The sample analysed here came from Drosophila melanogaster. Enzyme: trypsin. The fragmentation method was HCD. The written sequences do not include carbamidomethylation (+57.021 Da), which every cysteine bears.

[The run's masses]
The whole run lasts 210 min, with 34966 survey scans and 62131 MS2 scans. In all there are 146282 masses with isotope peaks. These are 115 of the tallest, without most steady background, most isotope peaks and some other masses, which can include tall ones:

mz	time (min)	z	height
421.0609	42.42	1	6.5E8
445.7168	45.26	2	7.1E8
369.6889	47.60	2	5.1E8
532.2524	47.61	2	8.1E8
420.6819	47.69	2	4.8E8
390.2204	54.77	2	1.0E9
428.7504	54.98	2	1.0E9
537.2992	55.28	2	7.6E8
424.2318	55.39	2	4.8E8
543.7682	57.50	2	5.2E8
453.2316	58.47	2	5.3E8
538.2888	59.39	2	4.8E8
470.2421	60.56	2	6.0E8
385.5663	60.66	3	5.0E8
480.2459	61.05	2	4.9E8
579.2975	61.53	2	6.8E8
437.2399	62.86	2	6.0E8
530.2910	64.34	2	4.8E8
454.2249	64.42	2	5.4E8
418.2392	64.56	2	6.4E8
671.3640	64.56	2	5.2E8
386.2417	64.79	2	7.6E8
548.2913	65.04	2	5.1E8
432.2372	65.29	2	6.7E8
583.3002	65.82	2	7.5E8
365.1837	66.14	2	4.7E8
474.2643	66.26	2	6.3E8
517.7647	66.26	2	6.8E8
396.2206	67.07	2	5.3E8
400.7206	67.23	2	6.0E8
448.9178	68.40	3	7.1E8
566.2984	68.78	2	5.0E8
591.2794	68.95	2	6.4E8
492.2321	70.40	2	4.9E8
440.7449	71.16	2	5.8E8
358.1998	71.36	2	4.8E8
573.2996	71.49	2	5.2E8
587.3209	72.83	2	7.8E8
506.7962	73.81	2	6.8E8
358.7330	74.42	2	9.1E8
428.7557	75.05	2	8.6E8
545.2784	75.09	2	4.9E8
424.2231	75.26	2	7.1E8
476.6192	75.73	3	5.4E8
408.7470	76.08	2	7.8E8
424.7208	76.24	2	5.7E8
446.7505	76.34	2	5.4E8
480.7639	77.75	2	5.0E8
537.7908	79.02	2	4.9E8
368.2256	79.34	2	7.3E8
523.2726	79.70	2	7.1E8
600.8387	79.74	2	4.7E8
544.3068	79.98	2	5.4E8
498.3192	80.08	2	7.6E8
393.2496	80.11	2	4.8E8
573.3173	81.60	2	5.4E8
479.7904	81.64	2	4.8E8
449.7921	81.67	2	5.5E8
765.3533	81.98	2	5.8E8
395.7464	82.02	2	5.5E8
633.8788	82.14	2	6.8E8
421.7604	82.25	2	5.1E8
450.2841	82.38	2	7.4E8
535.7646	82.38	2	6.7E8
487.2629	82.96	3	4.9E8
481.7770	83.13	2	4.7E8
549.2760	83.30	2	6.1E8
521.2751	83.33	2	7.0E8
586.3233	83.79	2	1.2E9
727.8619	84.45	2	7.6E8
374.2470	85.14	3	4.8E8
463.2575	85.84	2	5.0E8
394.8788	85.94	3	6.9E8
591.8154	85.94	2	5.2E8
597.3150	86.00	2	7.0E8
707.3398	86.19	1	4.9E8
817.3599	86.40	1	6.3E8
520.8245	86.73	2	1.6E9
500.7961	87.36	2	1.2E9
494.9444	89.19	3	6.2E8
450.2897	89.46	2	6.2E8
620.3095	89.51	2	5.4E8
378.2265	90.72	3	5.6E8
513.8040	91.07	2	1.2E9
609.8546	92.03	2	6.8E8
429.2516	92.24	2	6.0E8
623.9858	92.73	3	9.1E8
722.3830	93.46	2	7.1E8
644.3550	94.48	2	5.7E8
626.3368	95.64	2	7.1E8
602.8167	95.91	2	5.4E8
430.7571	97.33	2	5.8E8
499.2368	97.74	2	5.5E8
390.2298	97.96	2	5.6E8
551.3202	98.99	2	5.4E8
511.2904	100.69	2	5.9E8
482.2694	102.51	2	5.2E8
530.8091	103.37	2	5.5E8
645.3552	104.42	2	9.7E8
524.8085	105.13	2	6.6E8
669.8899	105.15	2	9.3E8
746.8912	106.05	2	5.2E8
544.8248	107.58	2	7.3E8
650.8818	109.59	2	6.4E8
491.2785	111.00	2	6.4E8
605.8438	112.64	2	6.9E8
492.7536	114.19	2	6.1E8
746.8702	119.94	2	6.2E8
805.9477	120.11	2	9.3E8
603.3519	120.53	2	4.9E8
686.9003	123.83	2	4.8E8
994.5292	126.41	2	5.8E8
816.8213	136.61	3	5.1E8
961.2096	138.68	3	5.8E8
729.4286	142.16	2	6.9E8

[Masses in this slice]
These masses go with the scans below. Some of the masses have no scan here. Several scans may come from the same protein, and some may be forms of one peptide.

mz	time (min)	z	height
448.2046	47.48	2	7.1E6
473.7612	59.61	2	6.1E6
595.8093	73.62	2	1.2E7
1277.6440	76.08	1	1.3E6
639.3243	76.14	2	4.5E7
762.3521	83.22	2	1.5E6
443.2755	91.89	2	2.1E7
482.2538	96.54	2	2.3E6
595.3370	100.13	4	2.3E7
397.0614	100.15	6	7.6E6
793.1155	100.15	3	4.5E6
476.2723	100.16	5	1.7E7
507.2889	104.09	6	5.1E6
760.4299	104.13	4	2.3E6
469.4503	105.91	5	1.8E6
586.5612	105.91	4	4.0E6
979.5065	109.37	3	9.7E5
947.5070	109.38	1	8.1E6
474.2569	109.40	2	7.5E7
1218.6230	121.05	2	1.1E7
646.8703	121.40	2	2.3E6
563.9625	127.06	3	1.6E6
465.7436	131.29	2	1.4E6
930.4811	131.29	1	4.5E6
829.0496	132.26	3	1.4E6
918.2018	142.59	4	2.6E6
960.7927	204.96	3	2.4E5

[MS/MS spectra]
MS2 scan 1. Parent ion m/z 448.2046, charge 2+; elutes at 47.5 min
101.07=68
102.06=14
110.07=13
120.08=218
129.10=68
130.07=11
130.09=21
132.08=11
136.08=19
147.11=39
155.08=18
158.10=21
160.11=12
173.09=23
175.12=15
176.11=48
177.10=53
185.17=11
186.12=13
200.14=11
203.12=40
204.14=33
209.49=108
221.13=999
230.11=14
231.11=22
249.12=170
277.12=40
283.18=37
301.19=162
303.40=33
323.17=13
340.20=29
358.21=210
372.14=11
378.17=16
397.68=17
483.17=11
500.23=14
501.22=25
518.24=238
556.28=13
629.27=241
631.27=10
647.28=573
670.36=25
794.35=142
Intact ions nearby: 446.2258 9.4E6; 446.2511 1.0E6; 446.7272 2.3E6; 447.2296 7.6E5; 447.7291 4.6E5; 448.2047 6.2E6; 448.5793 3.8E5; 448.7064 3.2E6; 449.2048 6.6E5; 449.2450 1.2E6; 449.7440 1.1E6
Assignments: 147.11 [y1] | 204.14 [y2] | 301.19 [y3] | 358.21 [y4] | 518.24 [y5] | 647.28 [y6] | 794.35 [y7] | 397.68 [y7(2+)] | 249.12 [b2] | 378.17 [b3] | 129.10 [y1-H2O] | 130.09 [y1-NH3] | 186.12 [y2-H2O] | 283.18 [y3-H2O] | 340.20 [y4-H2O] | 501.22 [y5-NH3] | 629.27 [y6-H2O] | 231.11 [b2-H2O] | 221.13 [a2] | 155.08 [internal GP] | 277.12 [internal FE] | 372.14 [internal CGPG] | 102.06 [imm E] | 120.08 [imm F]
Candidate: TFECGPGK
Probability correct: 0.99
Protein: Probable malonyl-CoA-acyl carrier protein transacylase, mitochondrial (beg, Q8T3L6)

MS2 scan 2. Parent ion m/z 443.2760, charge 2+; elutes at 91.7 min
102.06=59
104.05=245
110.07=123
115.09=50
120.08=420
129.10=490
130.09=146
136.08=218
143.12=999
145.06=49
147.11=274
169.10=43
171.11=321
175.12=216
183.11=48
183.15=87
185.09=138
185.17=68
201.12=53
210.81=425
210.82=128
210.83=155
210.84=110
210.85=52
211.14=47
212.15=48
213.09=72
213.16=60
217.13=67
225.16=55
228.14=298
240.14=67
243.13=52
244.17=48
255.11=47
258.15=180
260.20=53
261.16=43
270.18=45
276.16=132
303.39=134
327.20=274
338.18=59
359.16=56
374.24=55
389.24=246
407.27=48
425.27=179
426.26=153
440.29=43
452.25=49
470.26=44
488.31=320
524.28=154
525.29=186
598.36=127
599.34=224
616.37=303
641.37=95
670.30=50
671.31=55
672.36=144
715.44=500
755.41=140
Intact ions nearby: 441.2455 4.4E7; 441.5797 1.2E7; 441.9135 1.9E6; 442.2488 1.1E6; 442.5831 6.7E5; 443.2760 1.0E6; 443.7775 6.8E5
Assignments: 147.11 [y1] | 276.16 [y2] | 389.24 [y3] | 488.31 [y4] | 616.37 [y5] | 715.44 [y6] | 171.11 [b2] | 270.18 [b3] | 129.10 [y1-H2O] | 130.09 [y1-NH3] | 258.15 [y2-H2O] | 598.36 [y5-H2O] | 599.34 [y5-NH3] | 143.12 [a2] | 327.20 [internal VQV] | 440.29 [internal LVQV] | 470.26 [internal QVLE] | 102.06 [imm E]
Candidate: GLVQVLEK
Probability correct: 0.99
Protein: Probable malonyl-CoA-acyl carrier protein transacylase, mitochondrial (beg, Q8T3L6)

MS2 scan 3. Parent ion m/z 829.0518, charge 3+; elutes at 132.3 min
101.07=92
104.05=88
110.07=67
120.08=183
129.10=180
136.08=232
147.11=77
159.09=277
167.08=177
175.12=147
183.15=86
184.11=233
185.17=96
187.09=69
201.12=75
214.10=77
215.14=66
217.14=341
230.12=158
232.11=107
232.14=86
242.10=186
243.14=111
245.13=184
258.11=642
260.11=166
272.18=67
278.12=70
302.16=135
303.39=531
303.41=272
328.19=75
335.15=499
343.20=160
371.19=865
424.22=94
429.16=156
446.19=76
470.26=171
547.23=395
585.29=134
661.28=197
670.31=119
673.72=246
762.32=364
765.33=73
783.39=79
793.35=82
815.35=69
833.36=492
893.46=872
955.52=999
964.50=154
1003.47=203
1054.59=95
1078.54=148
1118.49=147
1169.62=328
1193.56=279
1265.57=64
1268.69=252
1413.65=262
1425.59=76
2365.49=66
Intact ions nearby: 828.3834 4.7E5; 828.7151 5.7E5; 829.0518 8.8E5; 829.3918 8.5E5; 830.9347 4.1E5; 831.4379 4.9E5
Assignments: 175.12 [y1] | 335.15 [y2] | 547.23 [y4] | 661.28 [y5] | 762.32 [y6] | 833.36 [y7] | 1003.47 [y9] | 1118.49 [y10] | 1265.57 [y11] | 1425.59 [y12] | 260.11 [b2] | 446.19 [b3] | 815.35 [y7-H2O] | 242.10 [b2-H2O] | 429.16 [b3-NH3] | 670.31 [b5-H2O] | 783.39 [b6-H2O] | 101.07 [a1] | 232.11 [a2] | 343.20 [internal GLAT] | 104.05 [imm M] | 120.08 [imm F] | 159.09 [imm W]
Candidate: QMWLEIKECFDGLATNPDCR as its M+2 isotope
Probability correct: 0.99
Protein: Delta(3,5)-Delta(2,4)-dienoyl-CoA isomerase, mitochondrial (Dmel\CG9577, Q9W5W8)

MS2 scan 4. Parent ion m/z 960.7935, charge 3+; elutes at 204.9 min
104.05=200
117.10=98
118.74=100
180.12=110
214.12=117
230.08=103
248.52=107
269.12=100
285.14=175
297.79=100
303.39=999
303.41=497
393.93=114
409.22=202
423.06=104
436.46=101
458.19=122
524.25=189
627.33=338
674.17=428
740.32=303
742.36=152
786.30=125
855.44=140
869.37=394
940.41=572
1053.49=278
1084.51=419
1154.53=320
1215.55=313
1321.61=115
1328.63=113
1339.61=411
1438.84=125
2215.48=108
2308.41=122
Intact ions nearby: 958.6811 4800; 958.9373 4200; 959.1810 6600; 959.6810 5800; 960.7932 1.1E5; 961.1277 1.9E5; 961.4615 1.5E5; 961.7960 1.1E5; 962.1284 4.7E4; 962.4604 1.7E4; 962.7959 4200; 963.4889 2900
Assignments: 409.22 [y3] | 524.25 [y4] | 740.32 [y6] | 869.37 [y7] | 940.41 [y8] | 1053.49 [y9] | 1154.53 [y10] | 1339.61 [y12] | 285.14 [b2] | 627.33 [b6] | 742.36 [b7] | 855.44 [b8] | 1084.51 [b10] | 1215.55 [b11] | 1328.63 [b12] | 1321.61 [y12-H2O] | 214.12 [internal NV] | 230.08 [internal ND] | 458.19 [internal DLND] | 104.05 [imm M]
Candidate: HFTAGIDLNDMINVGQTLAETDDYAR
Probability correct: 0.99
Protein: Delta(3,5)-Delta(2,4)-dienoyl-CoA isomerase, mitochondrial (Dmel\CG9577, Q9W5W8)

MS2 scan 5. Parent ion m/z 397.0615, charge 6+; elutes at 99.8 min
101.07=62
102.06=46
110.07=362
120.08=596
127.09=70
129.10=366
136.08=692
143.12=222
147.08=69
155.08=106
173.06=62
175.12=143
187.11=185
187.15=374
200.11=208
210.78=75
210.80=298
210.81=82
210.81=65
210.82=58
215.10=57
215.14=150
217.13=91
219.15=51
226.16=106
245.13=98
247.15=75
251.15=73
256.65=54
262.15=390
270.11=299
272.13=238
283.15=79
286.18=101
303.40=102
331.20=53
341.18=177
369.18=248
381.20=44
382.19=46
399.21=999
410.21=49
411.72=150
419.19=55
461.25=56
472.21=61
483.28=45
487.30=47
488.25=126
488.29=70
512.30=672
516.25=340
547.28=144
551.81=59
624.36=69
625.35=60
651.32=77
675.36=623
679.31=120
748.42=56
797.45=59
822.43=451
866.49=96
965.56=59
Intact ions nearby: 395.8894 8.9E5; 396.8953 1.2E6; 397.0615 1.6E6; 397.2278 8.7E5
Assignments: 331.20 [y3] | 487.30 [y4] | 624.36 [y5] | 866.49 [y7] | 965.56 [y8] | 483.28 [y8(2+)] | 551.81 [y9(2+)] | 625.35 [y10(2+)] | 748.42 [y12(2+)] | 215.14 [b2] | 286.18 [b3] | 129.10 [y1-H2O] | 187.15 [a2] | 102.06 [imm E] | 110.07 [imm H] | 120.08 [imm F]
Candidate: TLAVSSPKPFVFHVELHRPSK as its M+1 isotope
Probability correct: 0.99
Protein: Delta(3,5)-Delta(2,4)-dienoyl-CoA isomerase, mitochondrial (Dmel\CG9577, Q9W5W8)

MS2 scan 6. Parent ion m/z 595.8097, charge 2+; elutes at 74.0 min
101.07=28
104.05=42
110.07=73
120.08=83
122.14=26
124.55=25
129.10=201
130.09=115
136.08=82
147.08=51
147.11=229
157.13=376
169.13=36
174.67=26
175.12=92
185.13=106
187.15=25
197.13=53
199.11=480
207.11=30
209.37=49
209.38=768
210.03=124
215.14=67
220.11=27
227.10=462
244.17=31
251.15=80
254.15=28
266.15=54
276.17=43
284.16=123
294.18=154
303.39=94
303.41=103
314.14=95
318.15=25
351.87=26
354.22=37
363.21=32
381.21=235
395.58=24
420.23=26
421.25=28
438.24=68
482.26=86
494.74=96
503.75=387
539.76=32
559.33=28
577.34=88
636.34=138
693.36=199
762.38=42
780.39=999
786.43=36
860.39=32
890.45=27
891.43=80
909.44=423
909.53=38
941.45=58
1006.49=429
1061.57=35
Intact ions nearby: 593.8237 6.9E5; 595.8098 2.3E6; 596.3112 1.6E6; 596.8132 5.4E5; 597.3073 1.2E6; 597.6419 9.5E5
Assignments: 147.11 [y1] | 294.18 [y2] | 381.21 [y3] | 438.24 [y4] | 636.34 [y6] | 693.36 [y7] | 780.39 [y8] | 909.44 [y9] | 1006.49 [y10] | 503.75 [y10(2+)] | 185.13 [b2] | 129.10 [y1-H2O] | 130.09 [y1-NH3] | 276.17 [y2-H2O] | 363.21 [y3-H2O] | 420.23 [y4-H2O] | 762.38 [y8-H2O] | 891.43 [y9-H2O] | 494.74 [y10-H2O(2+)] | 157.13 [a2] | 199.11 [internal PT] | 227.10 [internal PE] | 314.14 [internal PES] | 120.08 [imm F]
Candidate: ALPESGPTGSFK
Probability correct: 0.99
Protein: Delta(3,5)-Delta(2,4)-dienoyl-CoA isomerase, mitochondrial (Dmel\CG9577, Q9W5W8)

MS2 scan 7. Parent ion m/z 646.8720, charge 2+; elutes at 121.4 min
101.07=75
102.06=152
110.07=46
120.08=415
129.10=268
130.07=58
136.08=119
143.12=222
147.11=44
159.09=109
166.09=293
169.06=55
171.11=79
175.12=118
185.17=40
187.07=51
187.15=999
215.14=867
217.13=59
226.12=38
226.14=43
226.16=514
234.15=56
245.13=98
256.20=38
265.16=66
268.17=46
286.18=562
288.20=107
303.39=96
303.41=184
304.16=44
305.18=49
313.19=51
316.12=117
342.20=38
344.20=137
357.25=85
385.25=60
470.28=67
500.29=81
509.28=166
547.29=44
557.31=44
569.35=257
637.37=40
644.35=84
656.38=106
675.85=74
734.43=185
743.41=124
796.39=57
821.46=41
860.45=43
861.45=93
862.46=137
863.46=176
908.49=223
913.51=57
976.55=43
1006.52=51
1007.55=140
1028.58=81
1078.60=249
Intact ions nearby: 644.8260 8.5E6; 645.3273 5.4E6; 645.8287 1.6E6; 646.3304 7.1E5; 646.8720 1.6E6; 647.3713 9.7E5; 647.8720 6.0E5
Assignments: 166.09 [y1] | 265.16 [y2] | 509.28 [y4] | 637.37 [y5] | 734.43 [y6] | 821.46 [y7] | 908.49 [y8] | 1007.55 [y9] | 1078.60 [y10] | 215.14 [b2] | 286.18 [b3] | 385.25 [b4] | 1028.58 [b10] | 268.17 [b3-H2O] | 187.15 [a2] | 357.25 [a4] | 143.12 [internal AV-CO] | 171.11 [internal AV] | 217.13 [internal PF-CO] | 226.16 [internal PK] | 245.13 [internal PF] | 313.19 [internal SPK] | 344.20 [internal PFV] | 470.28 [internal PKPF] | 569.35 [internal PKPFV] | 120.08 [imm F]
Candidate: TLAVSSPKPFVF
Probability correct: 0.99
Protein: Delta(3,5)-Delta(2,4)-dienoyl-CoA isomerase, mitochondrial (Dmel\CG9577, Q9W5W8)

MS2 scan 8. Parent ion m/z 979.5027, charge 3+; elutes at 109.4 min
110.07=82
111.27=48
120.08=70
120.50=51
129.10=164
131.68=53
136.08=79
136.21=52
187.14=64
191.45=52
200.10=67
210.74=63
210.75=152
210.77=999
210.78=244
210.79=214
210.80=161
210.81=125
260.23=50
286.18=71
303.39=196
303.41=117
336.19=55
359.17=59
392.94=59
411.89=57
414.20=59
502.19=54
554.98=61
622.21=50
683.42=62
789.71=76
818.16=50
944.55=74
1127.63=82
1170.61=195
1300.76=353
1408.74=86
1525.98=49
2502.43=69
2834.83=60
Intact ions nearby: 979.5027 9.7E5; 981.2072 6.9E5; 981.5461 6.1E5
Assignments: -
Candidate: unassigned

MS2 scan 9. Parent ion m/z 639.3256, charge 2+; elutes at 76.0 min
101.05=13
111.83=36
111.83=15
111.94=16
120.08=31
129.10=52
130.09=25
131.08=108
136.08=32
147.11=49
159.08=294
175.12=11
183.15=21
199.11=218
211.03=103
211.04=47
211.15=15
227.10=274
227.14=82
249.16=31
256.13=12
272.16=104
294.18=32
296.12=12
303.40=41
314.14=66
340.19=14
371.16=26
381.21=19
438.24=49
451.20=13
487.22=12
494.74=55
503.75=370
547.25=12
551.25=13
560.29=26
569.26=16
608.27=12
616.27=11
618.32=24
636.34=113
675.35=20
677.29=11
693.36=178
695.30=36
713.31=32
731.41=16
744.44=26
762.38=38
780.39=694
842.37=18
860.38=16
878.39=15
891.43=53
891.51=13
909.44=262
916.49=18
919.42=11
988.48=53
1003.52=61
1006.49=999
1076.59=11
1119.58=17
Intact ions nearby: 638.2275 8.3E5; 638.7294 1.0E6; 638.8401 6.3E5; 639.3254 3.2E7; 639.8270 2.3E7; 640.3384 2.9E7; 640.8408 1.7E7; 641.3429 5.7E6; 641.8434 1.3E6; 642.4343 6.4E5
Against scan 6, this peptide measures about 87.03 Da heavier. Shared peaks include that scan's y3, y4, y6, y7, y8, y9, y10 and y10(2+). Moved by the same mass: scan 6's b2 to 272.16 (b3 here).
Assignments: 147.11 [y1] | 294.18 [y2] | 381.21 [y3] | 438.24 [y4] | 636.34 [y6] | 693.36 [y7] | 780.39 [y8] | 909.44 [y9] | 1006.49 [y10] | 503.75 [y10(2+)] | 560.29 [y11(2+)] | 159.08 [b2] | 272.16 [b3] | 129.10 [y1-H2O] | 130.09 [y1-NH3] | 618.32 [y6-H2O] | 675.35 [y7-H2O] | 762.38 [y8-H2O] | 891.43 [y9-H2O] | 988.48 [y10-H2O] | 494.74 [y10-H2O(2+)] | 131.08 [a2] | 183.15 [internal LP-CO] | 199.11 [internal PT] | 211.15 [internal LP] | 227.10 [internal PE] | 256.13 [internal GPT] | 296.12 [internal PES-H2O] | 314.14 [internal PES] | 340.19 [internal LPE] | 371.16 [internal PESG] | 569.26 [internal PESGPT] | 120.08 [imm F]
Candidate: SALPESGPTGSFK
Probability correct: 0.99
Protein: Delta(3,5)-Delta(2,4)-dienoyl-CoA isomerase, mitochondrial (Dmel\CG9577, Q9W5W8)

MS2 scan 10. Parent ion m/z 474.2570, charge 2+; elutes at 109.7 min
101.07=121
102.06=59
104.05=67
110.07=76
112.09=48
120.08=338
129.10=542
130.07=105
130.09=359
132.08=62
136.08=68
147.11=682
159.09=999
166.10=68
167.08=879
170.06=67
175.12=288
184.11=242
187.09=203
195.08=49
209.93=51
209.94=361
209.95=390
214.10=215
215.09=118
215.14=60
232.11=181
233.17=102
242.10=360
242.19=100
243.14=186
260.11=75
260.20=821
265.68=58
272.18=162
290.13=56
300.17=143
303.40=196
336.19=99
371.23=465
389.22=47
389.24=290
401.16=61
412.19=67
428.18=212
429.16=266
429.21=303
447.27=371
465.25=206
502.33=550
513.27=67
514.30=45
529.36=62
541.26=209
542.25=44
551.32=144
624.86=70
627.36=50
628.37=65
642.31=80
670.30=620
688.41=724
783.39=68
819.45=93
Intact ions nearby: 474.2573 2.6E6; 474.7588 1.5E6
Assignments: 147.11 [y1] | 260.20 [y2] | 389.24 [y3] | 502.33 [y4] | 688.41 [y5] | 819.45 [y6] | 260.11 [b2] | 129.10 [y1-H2O] | 130.09 [y1-NH3] | 242.19 [y2-H2O] | 371.23 [y3-H2O] | 336.19 [y5-NH3(2+)] | 242.10 [b2-H2O] | 428.18 [b3-H2O] | 429.16 [b3-NH3] | 541.26 [b4-H2O] | 542.25 [b4-NH3] | 670.30 [b5-H2O] | 783.39 [b6-H2O] | 101.07 [a1] | 232.11 [a2] | 465.25 [precursor-H2O(2+)] | 215.14 [internal LE-CO] | 243.14 [internal LE] | 272.18 [internal WL-CO] | 300.17 [internal WL] | 429.21 [internal WLE] | 102.06 [imm E] | 104.05 [imm M] | 159.09 [imm W]
Candidate: QMWLEIK
Probability correct: 0.99
Protein: Delta(3,5)-Delta(2,4)-dienoyl-CoA isomerase, mitochondrial (Dmel\CG9577, Q9W5W8)

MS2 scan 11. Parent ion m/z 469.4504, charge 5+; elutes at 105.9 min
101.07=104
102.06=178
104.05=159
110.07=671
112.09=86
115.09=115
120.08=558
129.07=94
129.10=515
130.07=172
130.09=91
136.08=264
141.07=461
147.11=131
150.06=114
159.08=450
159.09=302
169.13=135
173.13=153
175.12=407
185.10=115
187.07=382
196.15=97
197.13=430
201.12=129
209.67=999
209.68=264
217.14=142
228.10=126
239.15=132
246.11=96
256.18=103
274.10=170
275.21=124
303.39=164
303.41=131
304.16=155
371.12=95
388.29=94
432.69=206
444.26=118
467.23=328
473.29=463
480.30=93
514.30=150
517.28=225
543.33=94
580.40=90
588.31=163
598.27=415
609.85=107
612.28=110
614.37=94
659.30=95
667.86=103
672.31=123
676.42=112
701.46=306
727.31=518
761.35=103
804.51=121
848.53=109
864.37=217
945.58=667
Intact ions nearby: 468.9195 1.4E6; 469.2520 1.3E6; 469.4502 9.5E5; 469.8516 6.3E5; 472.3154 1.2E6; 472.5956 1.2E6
Assignments: 175.12 [y1] | 304.16 [y2] | 467.23 [y3] | 598.27 [y4] | 727.31 [y5] | 864.37 [y6] | 432.69 [y6(2+)] | 761.35 [y11(2+)] | 659.30 [y10-H2O(2+)] | 480.30 [b4-NH3] | 676.42 [b6-NH3] | 804.51 [b7-NH3] | 101.07 [a1] | 102.06 [imm E] | 104.05 [imm M] | 110.07 [imm H] | 112.09 [imm R-NH3] | 136.08 [imm Y] | 159.09 [imm W]
Candidate: QIVRPVKWEQTLHEMYER as its M+1 isotope
Probability correct: 0.90
Protein: Probable malonyl-CoA-acyl carrier protein transacylase, mitochondrial (beg, Q8T3L6)

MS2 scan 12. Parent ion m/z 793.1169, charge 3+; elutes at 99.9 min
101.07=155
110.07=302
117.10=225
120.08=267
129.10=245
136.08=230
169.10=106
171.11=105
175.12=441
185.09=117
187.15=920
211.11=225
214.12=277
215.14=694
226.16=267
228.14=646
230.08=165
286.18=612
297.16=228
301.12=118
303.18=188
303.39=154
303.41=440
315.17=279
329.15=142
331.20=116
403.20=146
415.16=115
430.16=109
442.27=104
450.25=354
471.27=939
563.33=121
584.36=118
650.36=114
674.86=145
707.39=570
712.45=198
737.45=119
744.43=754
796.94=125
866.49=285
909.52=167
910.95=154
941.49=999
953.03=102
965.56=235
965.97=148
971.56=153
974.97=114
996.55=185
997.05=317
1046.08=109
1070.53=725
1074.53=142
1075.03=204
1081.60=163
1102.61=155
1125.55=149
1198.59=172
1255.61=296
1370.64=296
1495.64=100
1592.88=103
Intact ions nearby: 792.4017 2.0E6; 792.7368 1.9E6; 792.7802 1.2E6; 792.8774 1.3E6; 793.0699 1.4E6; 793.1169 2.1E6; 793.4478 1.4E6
Assignments: 331.20 [y3] | 737.45 [y6] | 866.49 [y7] | 965.56 [y8] | 1102.61 [y9] | 1592.88 [y13] | 796.94 [y13(2+)] | 909.52 [y15(2+)] | 953.03 [y16(2+)] | 996.55 [y17(2+)] | 1046.08 [y18(2+)] | 1081.60 [y19(2+)] | 215.14 [b2] | 286.18 [b3] | 129.10 [y1-H2O] | 187.15 [a2] | 110.07 [imm H] | 120.08 [imm F] | 997.05 [y17(2+) M+1]
Candidate: TLAVSSPKPFVFHVELHRPSK as its M+1 isotope
Probability correct: 0.99
Protein: Delta(3,5)-Delta(2,4)-dienoyl-CoA isomerase, mitochondrial (Dmel\CG9577, Q9W5W8)

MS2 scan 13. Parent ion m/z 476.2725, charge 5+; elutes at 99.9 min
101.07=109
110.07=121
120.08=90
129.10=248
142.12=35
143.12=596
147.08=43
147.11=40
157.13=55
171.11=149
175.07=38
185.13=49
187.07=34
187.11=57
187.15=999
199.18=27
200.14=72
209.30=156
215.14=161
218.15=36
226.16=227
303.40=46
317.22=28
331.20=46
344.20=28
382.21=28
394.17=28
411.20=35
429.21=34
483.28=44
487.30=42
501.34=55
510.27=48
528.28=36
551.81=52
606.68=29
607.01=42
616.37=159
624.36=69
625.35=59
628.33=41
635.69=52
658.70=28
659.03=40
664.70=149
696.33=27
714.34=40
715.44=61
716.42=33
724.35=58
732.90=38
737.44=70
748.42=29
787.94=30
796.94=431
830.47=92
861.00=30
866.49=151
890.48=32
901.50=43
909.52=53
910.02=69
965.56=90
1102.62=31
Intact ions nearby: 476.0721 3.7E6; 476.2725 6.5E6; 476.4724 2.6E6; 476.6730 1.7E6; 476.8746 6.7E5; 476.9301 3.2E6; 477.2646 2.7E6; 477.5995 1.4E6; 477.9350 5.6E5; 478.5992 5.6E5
Assignments: 147.11 [y1] | 331.20 [y3] | 487.30 [y4] | 624.36 [y5] | 737.44 [y6] | 866.49 [y7] | 965.56 [y8] | 483.28 [y8(2+)] | 1102.62 [y9] | 551.81 [y9(2+)] | 625.35 [y10(2+)] | 748.42 [y12(2+)] | 796.94 [y13(2+)] | 861.00 [y14(2+)] | 909.52 [y15(2+)] | 606.68 [y15(3+)] | 635.69 [y16(3+)] | 664.70 [y17(3+)] | 215.14 [b2] | 129.10 [y1-H2O] | 787.94 [y13-H2O(2+)] | 187.15 [a2] | 143.12 [internal AV-CO] | 147.08 [internal SS-CO] | 157.13 [internal LA-CO] | 171.11 [internal AV] | 175.07 [internal SS] | 185.13 [internal LA] | 187.11 [internal VS] | 226.16 [internal PK] | 344.20 [internal PFV] | 628.33 [internal PFVFH] | 716.42 [internal PKPFVF] | 110.07 [imm H] | 120.08 [imm F] | 607.01 [y15(3+) M+1] | 910.02 [y15(2+) M+1]
Candidate: TLAVSSPKPFVFHVELHRPSK as its M+1 isotope
Probability correct: 0.99
Protein: Delta(3,5)-Delta(2,4)-dienoyl-CoA isomerase, mitochondrial (Dmel\CG9577, Q9W5W8)

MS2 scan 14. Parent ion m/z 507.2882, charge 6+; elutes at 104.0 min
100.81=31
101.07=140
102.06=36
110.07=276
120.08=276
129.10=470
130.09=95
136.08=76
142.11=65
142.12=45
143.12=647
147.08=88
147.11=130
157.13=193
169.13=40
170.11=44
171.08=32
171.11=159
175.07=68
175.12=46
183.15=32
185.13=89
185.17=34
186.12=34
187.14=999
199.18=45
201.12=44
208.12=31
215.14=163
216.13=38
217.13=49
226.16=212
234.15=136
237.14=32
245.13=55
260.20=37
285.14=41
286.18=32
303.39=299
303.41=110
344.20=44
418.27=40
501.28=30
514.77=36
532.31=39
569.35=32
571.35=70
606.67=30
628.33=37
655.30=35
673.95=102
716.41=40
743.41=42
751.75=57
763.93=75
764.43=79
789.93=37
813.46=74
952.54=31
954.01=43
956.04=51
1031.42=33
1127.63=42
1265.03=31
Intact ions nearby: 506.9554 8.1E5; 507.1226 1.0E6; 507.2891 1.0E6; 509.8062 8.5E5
Assignments: 147.11 [y1] | 234.15 [y2] | 418.27 [y4] | 532.31 [y5] | 763.93 [y13(2+)] | 813.46 [y14(2+)] | 751.75 [y19(3+)] | 215.14 [b2] | 286.18 [b3] | 129.10 [y1-H2O] | 130.09 [y1-NH3] | 216.13 [y2-H2O] | 201.12 [y4-NH3(2+)] | 187.14 [a2] | 344.20 [internal PFV] | 569.35 [internal PKPFV] | 628.33 [internal PFVFH] | 716.41 [internal PKPFVF] | 102.06 [imm E] | 110.07 [imm H] | 120.08 [imm F] | 764.43 [y13(2+) M+1]
Candidate: TLAVSSPKPFVFHVELHRPSKFNAISK as its M+2 isotope
Probability correct: 0.85
Protein: Delta(3,5)-Delta(2,4)-dienoyl-CoA isomerase, mitochondrial (Dmel\CG9577, Q9W5W8)

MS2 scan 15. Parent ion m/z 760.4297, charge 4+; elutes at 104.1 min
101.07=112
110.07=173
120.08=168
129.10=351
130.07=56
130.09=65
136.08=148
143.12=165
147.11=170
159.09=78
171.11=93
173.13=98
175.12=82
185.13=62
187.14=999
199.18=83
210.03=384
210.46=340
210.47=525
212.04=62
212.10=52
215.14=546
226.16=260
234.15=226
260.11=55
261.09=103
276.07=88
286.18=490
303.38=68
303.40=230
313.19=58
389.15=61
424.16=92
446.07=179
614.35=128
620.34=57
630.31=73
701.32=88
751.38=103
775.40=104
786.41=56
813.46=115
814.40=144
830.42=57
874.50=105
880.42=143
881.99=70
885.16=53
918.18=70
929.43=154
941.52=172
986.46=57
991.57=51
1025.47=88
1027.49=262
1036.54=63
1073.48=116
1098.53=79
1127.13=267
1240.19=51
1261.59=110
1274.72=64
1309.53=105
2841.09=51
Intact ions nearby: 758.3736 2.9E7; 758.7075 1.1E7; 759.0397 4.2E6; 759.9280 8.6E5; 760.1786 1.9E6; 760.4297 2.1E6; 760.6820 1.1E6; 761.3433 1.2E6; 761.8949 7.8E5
Assignments: 147.11 [y1] | 234.15 [y2] | 991.57 [y9] | 813.46 [y14(2+)] | 881.99 [y15(2+)] | 1127.13 [y19(2+)] | 941.52 [y25(3+)] | 215.14 [b2] | 286.18 [b3] | 1274.72 [b12] | 129.10 [y1-H2O] | 130.09 [y1-NH3] | 187.14 [a2] | 313.19 [internal SPK] | 110.07 [imm H] | 120.08 [imm F]
Candidate: TLAVSSPKPFVFHVELHRPSKFNAISK as its M+2 isotope
Probability correct: 0.90
Protein: Delta(3,5)-Delta(2,4)-dienoyl-CoA isomerase, mitochondrial (Dmel\CG9577, Q9W5W8)

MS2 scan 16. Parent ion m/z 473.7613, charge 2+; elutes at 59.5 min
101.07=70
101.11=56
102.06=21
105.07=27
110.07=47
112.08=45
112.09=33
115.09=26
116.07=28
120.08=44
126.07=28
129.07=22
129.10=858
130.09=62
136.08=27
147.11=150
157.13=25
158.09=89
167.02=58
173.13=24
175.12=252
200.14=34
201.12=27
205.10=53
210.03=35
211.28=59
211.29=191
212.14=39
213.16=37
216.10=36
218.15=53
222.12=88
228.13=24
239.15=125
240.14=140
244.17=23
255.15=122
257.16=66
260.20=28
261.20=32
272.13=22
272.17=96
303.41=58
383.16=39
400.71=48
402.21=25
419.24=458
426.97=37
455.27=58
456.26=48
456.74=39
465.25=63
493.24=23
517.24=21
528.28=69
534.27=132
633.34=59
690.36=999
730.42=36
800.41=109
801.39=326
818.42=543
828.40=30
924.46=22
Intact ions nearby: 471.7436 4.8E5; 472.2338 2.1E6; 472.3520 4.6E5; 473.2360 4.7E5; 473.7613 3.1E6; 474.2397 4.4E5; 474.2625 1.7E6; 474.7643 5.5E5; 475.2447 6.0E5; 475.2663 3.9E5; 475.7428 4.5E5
Assignments: 175.12 [y1] | 272.17 [y2] | 419.24 [y3] | 534.27 [y4] | 633.34 [y5] | 690.36 [y6] | 818.42 [y7] | 257.16 [b2] | 528.28 [b5] | 158.09 [y1-NH3] | 255.15 [y2-NH3] | 402.21 [y3-NH3] | 517.24 [y4-NH3] | 800.41 [y7-H2O] | 801.39 [y7-NH3] | 400.71 [y7-H2O(2+)] | 239.15 [b2-H2O] | 240.14 [b2-NH3] | 101.11 [a1] | 465.25 [precursor-NH3(2+)] | 272.13 [internal GVD] | 101.07 [imm Q] | 112.09 [imm R-NH3] | 120.08 [imm F]
Candidate: KQGVDFPR
Probability correct: 0.99
Protein: Probable malonyl-CoA-acyl carrier protein transacylase, mitochondrial (beg, Q8T3L6)

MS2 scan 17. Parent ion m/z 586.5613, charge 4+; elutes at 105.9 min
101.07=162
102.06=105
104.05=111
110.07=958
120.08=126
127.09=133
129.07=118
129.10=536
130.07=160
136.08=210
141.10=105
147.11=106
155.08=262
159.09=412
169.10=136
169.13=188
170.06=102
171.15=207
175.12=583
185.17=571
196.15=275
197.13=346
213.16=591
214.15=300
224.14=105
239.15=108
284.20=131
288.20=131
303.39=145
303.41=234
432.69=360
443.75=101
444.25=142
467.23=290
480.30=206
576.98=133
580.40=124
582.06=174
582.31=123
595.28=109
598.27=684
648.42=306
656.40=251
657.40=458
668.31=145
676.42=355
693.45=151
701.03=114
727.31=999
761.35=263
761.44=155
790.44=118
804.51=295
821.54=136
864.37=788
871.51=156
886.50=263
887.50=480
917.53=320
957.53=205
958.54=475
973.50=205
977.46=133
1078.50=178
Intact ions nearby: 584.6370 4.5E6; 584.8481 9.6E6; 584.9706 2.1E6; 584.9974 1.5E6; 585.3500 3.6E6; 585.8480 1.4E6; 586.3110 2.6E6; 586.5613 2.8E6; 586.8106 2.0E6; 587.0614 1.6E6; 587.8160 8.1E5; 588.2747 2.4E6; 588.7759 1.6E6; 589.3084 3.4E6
Assignments: 175.12 [y1] | 467.23 [y3] | 598.27 [y4] | 727.31 [y5] | 864.37 [y6] | 432.69 [y6(2+)] | 977.46 [y7] | 1078.50 [y8] | 668.31 [y10(2+)] | 761.35 [y11(2+)] | 701.03 [y16(3+)] | 693.45 [b6] | 821.54 [b7] | 595.28 [y9-NH3(2+)] | 224.14 [b2-H2O] | 480.30 [b4-NH3] | 676.42 [b6-NH3] | 804.51 [b7-NH3] | 101.07 [a1] | 214.15 [a2] | 582.06 [precursor-NH3(4+)] | 169.13 [internal PV-CO] | 185.17 [internal IV-CO] | 197.13 [internal PV] | 213.16 [internal IV] | 102.06 [imm E] | 104.05 [imm M] | 110.07 [imm H] | 136.08 [imm Y] | 159.09 [imm W] | 582.31 [precursor-NH3(4+) M+1]
Candidate: QIVRPVKWEQTLHEMYER as its M+1 isotope
Probability correct: 0.99
Protein: Probable malonyl-CoA-acyl carrier protein transacylase, mitochondrial (beg, Q8T3L6)

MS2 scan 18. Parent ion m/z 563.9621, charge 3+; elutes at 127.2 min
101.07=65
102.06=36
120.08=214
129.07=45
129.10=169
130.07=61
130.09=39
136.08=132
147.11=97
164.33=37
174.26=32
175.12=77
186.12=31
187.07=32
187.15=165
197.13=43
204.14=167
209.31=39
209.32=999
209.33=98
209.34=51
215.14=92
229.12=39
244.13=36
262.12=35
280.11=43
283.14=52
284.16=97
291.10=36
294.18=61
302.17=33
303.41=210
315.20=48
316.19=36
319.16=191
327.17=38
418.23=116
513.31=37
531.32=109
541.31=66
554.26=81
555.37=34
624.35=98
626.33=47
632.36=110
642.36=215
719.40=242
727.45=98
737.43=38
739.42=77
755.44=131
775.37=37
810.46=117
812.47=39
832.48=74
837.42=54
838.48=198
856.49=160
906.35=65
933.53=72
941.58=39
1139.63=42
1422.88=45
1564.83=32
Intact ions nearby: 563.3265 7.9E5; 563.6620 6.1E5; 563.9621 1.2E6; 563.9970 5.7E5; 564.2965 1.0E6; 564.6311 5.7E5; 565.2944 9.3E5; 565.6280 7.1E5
Assignments: -
Candidate: not identified
Seems to contain ions of: LRDGVTLTLSTLVDGK, charge 3, m/z 563.33; its peaks: 147.11 [y1] | 204.14 [y2] | 319.16 [y3] | 418.23 [y4] | 531.32 [y5] | 541.31 [b5] | 632.36 [y6] | 642.36 [b6] | 719.40 [y7] | 755.44 [b7] | 832.48 [y8] | 856.49 [b8]

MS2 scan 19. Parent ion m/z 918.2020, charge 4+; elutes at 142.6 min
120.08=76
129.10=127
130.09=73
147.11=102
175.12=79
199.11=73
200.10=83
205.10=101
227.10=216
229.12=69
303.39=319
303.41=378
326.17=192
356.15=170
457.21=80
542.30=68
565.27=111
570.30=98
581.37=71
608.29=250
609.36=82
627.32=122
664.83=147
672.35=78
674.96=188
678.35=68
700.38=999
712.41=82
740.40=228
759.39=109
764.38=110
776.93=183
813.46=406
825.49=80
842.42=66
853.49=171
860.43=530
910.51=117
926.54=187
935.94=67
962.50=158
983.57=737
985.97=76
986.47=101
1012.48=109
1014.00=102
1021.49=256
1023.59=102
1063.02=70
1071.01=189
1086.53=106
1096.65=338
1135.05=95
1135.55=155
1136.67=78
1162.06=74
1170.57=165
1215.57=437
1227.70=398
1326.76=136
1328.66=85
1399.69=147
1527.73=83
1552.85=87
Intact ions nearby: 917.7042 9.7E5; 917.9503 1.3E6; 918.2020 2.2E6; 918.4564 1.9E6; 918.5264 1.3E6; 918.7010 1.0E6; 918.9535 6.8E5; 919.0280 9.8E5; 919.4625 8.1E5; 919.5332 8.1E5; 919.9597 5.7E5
Assignments: -
Candidate: none found

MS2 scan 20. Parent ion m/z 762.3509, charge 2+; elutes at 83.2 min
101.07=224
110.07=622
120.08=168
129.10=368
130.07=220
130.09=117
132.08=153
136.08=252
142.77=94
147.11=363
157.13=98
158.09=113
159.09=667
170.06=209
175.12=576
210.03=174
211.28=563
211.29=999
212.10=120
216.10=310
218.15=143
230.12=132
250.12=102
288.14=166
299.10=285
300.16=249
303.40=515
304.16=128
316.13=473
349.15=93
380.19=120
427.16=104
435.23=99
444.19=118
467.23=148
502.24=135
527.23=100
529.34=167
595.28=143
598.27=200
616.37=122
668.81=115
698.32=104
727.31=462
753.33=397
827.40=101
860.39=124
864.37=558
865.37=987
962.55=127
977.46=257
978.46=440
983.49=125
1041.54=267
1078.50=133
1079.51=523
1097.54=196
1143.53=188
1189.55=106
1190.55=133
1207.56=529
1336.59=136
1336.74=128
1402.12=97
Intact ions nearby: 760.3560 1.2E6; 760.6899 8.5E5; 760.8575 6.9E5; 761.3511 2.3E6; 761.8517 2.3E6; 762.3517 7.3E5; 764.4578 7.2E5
Assignments: 175.12 [y1] | 304.16 [y2] | 467.23 [y3] | 598.27 [y4] | 727.31 [y5] | 864.37 [y6] | 977.46 [y7] | 1078.50 [y8] | 316.13 [b2] | 444.19 [b3] | 158.09 [y1-NH3] | 1189.55 [y9-NH3] | 595.28 [y9-NH3(2+)] | 427.16 [b3-NH3] | 527.23 [b4-H2O] | 288.14 [a2] | 380.19 [internal LHE] | 101.07 [imm Q] | 110.07 [imm H] | 136.08 [imm Y] | 159.09 [imm W] | 865.37 [y6 M+1] | 978.46 [y7 M+1] | 1079.51 [y8 M+1] | 1190.55 [y9-NH3 M+1]
Candidate: WEQTLHEMYER as its M+2 isotope
Probability correct: 0.95
Protein: Probable malonyl-CoA-acyl carrier protein transacylase, mitochondrial (beg, Q8T3L6)

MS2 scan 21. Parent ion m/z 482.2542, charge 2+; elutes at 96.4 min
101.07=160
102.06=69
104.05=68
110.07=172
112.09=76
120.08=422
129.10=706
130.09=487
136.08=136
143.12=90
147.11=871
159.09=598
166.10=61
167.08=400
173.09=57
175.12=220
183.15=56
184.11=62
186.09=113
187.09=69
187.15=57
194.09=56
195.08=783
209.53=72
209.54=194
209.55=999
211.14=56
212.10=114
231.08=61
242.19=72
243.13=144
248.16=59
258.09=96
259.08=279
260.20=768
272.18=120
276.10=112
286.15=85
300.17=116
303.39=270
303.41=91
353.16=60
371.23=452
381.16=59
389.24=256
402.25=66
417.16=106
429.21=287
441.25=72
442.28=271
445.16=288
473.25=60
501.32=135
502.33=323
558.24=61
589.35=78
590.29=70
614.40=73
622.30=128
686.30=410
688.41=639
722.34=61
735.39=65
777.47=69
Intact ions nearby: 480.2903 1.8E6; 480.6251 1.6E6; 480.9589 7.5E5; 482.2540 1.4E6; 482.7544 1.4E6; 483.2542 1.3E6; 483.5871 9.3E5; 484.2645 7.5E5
Relative to scan 10, the neutral mass is about 15.99 Da heavier. Recurring here: scan 10's y1, y2, y3, y4 and y5. Moved by the same mass: that scan's b2 to 276.10.
Assignments: 147.11 [y1] | 260.20 [y2] | 389.24 [y3] | 502.33 [y4] | 688.41 [y5] | 276.10 [b2] | 129.10 [y1-H2O] | 130.09 [y1-NH3] | 242.19 [y2-H2O] | 371.23 [y3-H2O] | 212.10 [b2-CH4SO] | 258.09 [b2-H2O] | 259.08 [b2-NH3] | 445.16 [b3-NH3] | 558.24 [b4-NH3] | 686.30 [b5-H2O] | 101.07 [a1] | 473.25 [precursor-H2O(2+)] | 243.13 [internal LE] | 272.18 [internal WL-CO] | 300.17 [internal WL] | 429.21 [internal WLE] | 102.06 [imm E] | 104.05 [imm M] | 159.09 [imm W]
Candidate: QM(+15.99)WLEIK
Probability correct: 0.99
Protein: Delta(3,5)-Delta(2,4)-dienoyl-CoA isomerase, mitochondrial (Dmel\CG9577, Q9W5W8)

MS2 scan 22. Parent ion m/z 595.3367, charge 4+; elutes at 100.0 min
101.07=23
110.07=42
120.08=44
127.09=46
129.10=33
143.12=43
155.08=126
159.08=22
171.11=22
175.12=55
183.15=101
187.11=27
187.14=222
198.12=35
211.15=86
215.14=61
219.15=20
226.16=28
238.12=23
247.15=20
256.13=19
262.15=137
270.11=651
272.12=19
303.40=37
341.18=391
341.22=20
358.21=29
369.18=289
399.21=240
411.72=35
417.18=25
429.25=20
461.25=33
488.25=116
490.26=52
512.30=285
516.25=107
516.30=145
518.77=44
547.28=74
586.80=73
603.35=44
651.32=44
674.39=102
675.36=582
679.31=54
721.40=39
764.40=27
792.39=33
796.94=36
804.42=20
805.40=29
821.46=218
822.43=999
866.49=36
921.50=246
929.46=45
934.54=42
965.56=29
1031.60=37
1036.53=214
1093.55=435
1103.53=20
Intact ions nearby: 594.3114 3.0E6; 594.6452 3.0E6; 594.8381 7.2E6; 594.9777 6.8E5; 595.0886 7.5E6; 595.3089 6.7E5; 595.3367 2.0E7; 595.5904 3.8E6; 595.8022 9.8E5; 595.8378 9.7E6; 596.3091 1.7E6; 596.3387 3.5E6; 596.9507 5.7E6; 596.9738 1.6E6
Assignments: -
Candidate: unknown

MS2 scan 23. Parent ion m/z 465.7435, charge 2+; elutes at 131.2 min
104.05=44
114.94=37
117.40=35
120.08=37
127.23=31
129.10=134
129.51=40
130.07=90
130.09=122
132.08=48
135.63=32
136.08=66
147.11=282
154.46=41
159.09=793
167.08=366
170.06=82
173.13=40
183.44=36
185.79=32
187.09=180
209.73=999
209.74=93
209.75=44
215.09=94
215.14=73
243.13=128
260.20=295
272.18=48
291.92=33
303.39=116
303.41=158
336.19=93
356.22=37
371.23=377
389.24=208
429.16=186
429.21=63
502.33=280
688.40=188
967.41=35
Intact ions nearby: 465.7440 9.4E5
Against scan 10, the neutral mass is about 17.03 Da lighter. The peaks in common include that scan's y1, y2, y3, y4 and y5.
Assignments: 147.11 [y1] | 260.20 [y2] | 389.24 [y3] | 502.33 [y4] | 688.40 [y5] | 429.16 [b3] | 129.10 [y1-H2O] | 130.09 [y1-NH3] | 371.23 [y3-H2O] | 336.19 [y5-NH3(2+)] | 215.09 [a2] | 215.14 [internal LE-CO] | 243.13 [internal LE] | 356.22 [internal LEI] | 429.21 [internal WLE] | 104.05 [imm M] | 159.09 [imm W]
Candidate: (-17.03)-QMWLEIK
Probability correct: 0.99
Protein: Delta(3,5)-Delta(2,4)-dienoyl-CoA isomerase, mitochondrial (Dmel\CG9577, Q9W5W8)

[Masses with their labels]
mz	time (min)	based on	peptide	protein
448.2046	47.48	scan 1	TFECGPGK	beg
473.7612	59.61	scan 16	KQGVDFPR	beg
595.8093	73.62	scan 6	ALPESGPTGSFK	Delta(3,5)-Delta(2,4)-dienoyl-CoA isomerase, mitochondrial (Q9W5W8)
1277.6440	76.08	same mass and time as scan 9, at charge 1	SALPESGPTGSFK	Delta(3,5)-Delta(2,4)-dienoyl-CoA isomerase, mitochondrial (Q9W5W8)
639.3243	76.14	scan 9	SALPESGPTGSFK	Delta(3,5)-Delta(2,4)-dienoyl-CoA isomerase, mitochondrial (Q9W5W8)
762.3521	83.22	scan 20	WEQTLHEMYER as its M+2 isotope	beg
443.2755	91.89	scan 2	GLVQVLEK	beg
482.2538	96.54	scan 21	QM(+15.99)WLEIK	Delta(3,5)-Delta(2,4)-dienoyl-CoA isomerase, mitochondrial (Q9W5W8)
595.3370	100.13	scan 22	no label	-
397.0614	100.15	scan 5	TLAVSSPKPFVFHVELHRPSK as its M+1 isotope	Delta(3,5)-Delta(2,4)-dienoyl-CoA isomerase, mitochondrial (Q9W5W8)
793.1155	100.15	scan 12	TLAVSSPKPFVFHVELHRPSK as its M+1 isotope	Delta(3,5)-Delta(2,4)-dienoyl-CoA isomerase, mitochondrial (Q9W5W8)
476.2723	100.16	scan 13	TLAVSSPKPFVFHVELHRPSK as its M+1 isotope	Delta(3,5)-Delta(2,4)-dienoyl-CoA isomerase, mitochondrial (Q9W5W8)
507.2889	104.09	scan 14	TLAVSSPKPFVFHVELHRPSKFNAISK as its M+2 isotope	Delta(3,5)-Delta(2,4)-dienoyl-CoA isomerase, mitochondrial (Q9W5W8)
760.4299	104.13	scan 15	TLAVSSPKPFVFHVELHRPSKFNAISK as its M+2 isotope	Delta(3,5)-Delta(2,4)-dienoyl-CoA isomerase, mitochondrial (Q9W5W8)
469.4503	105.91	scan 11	QIVRPVKWEQTLHEMYER as its M+1 isotope	beg
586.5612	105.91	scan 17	QIVRPVKWEQTLHEMYER as its M+1 isotope	beg
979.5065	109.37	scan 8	no label	-
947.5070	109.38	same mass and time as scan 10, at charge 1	QMWLEIK	Delta(3,5)-Delta(2,4)-dienoyl-CoA isomerase, mitochondrial (Q9W5W8)
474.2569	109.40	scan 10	QMWLEIK	Delta(3,5)-Delta(2,4)-dienoyl-CoA isomerase, mitochondrial (Q9W5W8)
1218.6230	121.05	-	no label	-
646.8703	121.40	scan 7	TLAVSSPKPFVF	Delta(3,5)-Delta(2,4)-dienoyl-CoA isomerase, mitochondrial (Q9W5W8)
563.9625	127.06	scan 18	no label	-
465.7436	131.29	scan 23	(-17.03)-QMWLEIK	Delta(3,5)-Delta(2,4)-dienoyl-CoA isomerase, mitochondrial (Q9W5W8)
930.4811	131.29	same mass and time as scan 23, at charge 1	(-17.03)-QMWLEIK	Delta(3,5)-Delta(2,4)-dienoyl-CoA isomerase, mitochondrial (Q9W5W8)
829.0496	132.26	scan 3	QMWLEIKECFDGLATNPDCR as its M+2 isotope	Delta(3,5)-Delta(2,4)-dienoyl-CoA isomerase, mitochondrial (Q9W5W8)
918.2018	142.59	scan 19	no label	-
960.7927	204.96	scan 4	HFTAGIDLNDMINVGQTLAETDDYAR	Delta(3,5)-Delta(2,4)-dienoyl-CoA isomerase, mitochondrial (Q9W5W8)

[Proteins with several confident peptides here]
- Scans 1, 2, 11, 16, 17 and 20: 5 peptides of Probable malonyl-CoA-acyl carrier protein transacylase, mitochondrial (beg, Q8T3L6). These scans cover residues 324-365 of its 379 residues.
- Scans 3, 4, 5, 6, 7, 9, 10, 12, 13, 14, 15, 21 and 23: 8 peptides of Delta(3,5)-Delta(2,4)-dienoyl-CoA isomerase, mitochondrial (Dmel\CG9577, Q9W5W8). These scans cover residues 29-88 and 98-123 of its 312 residues.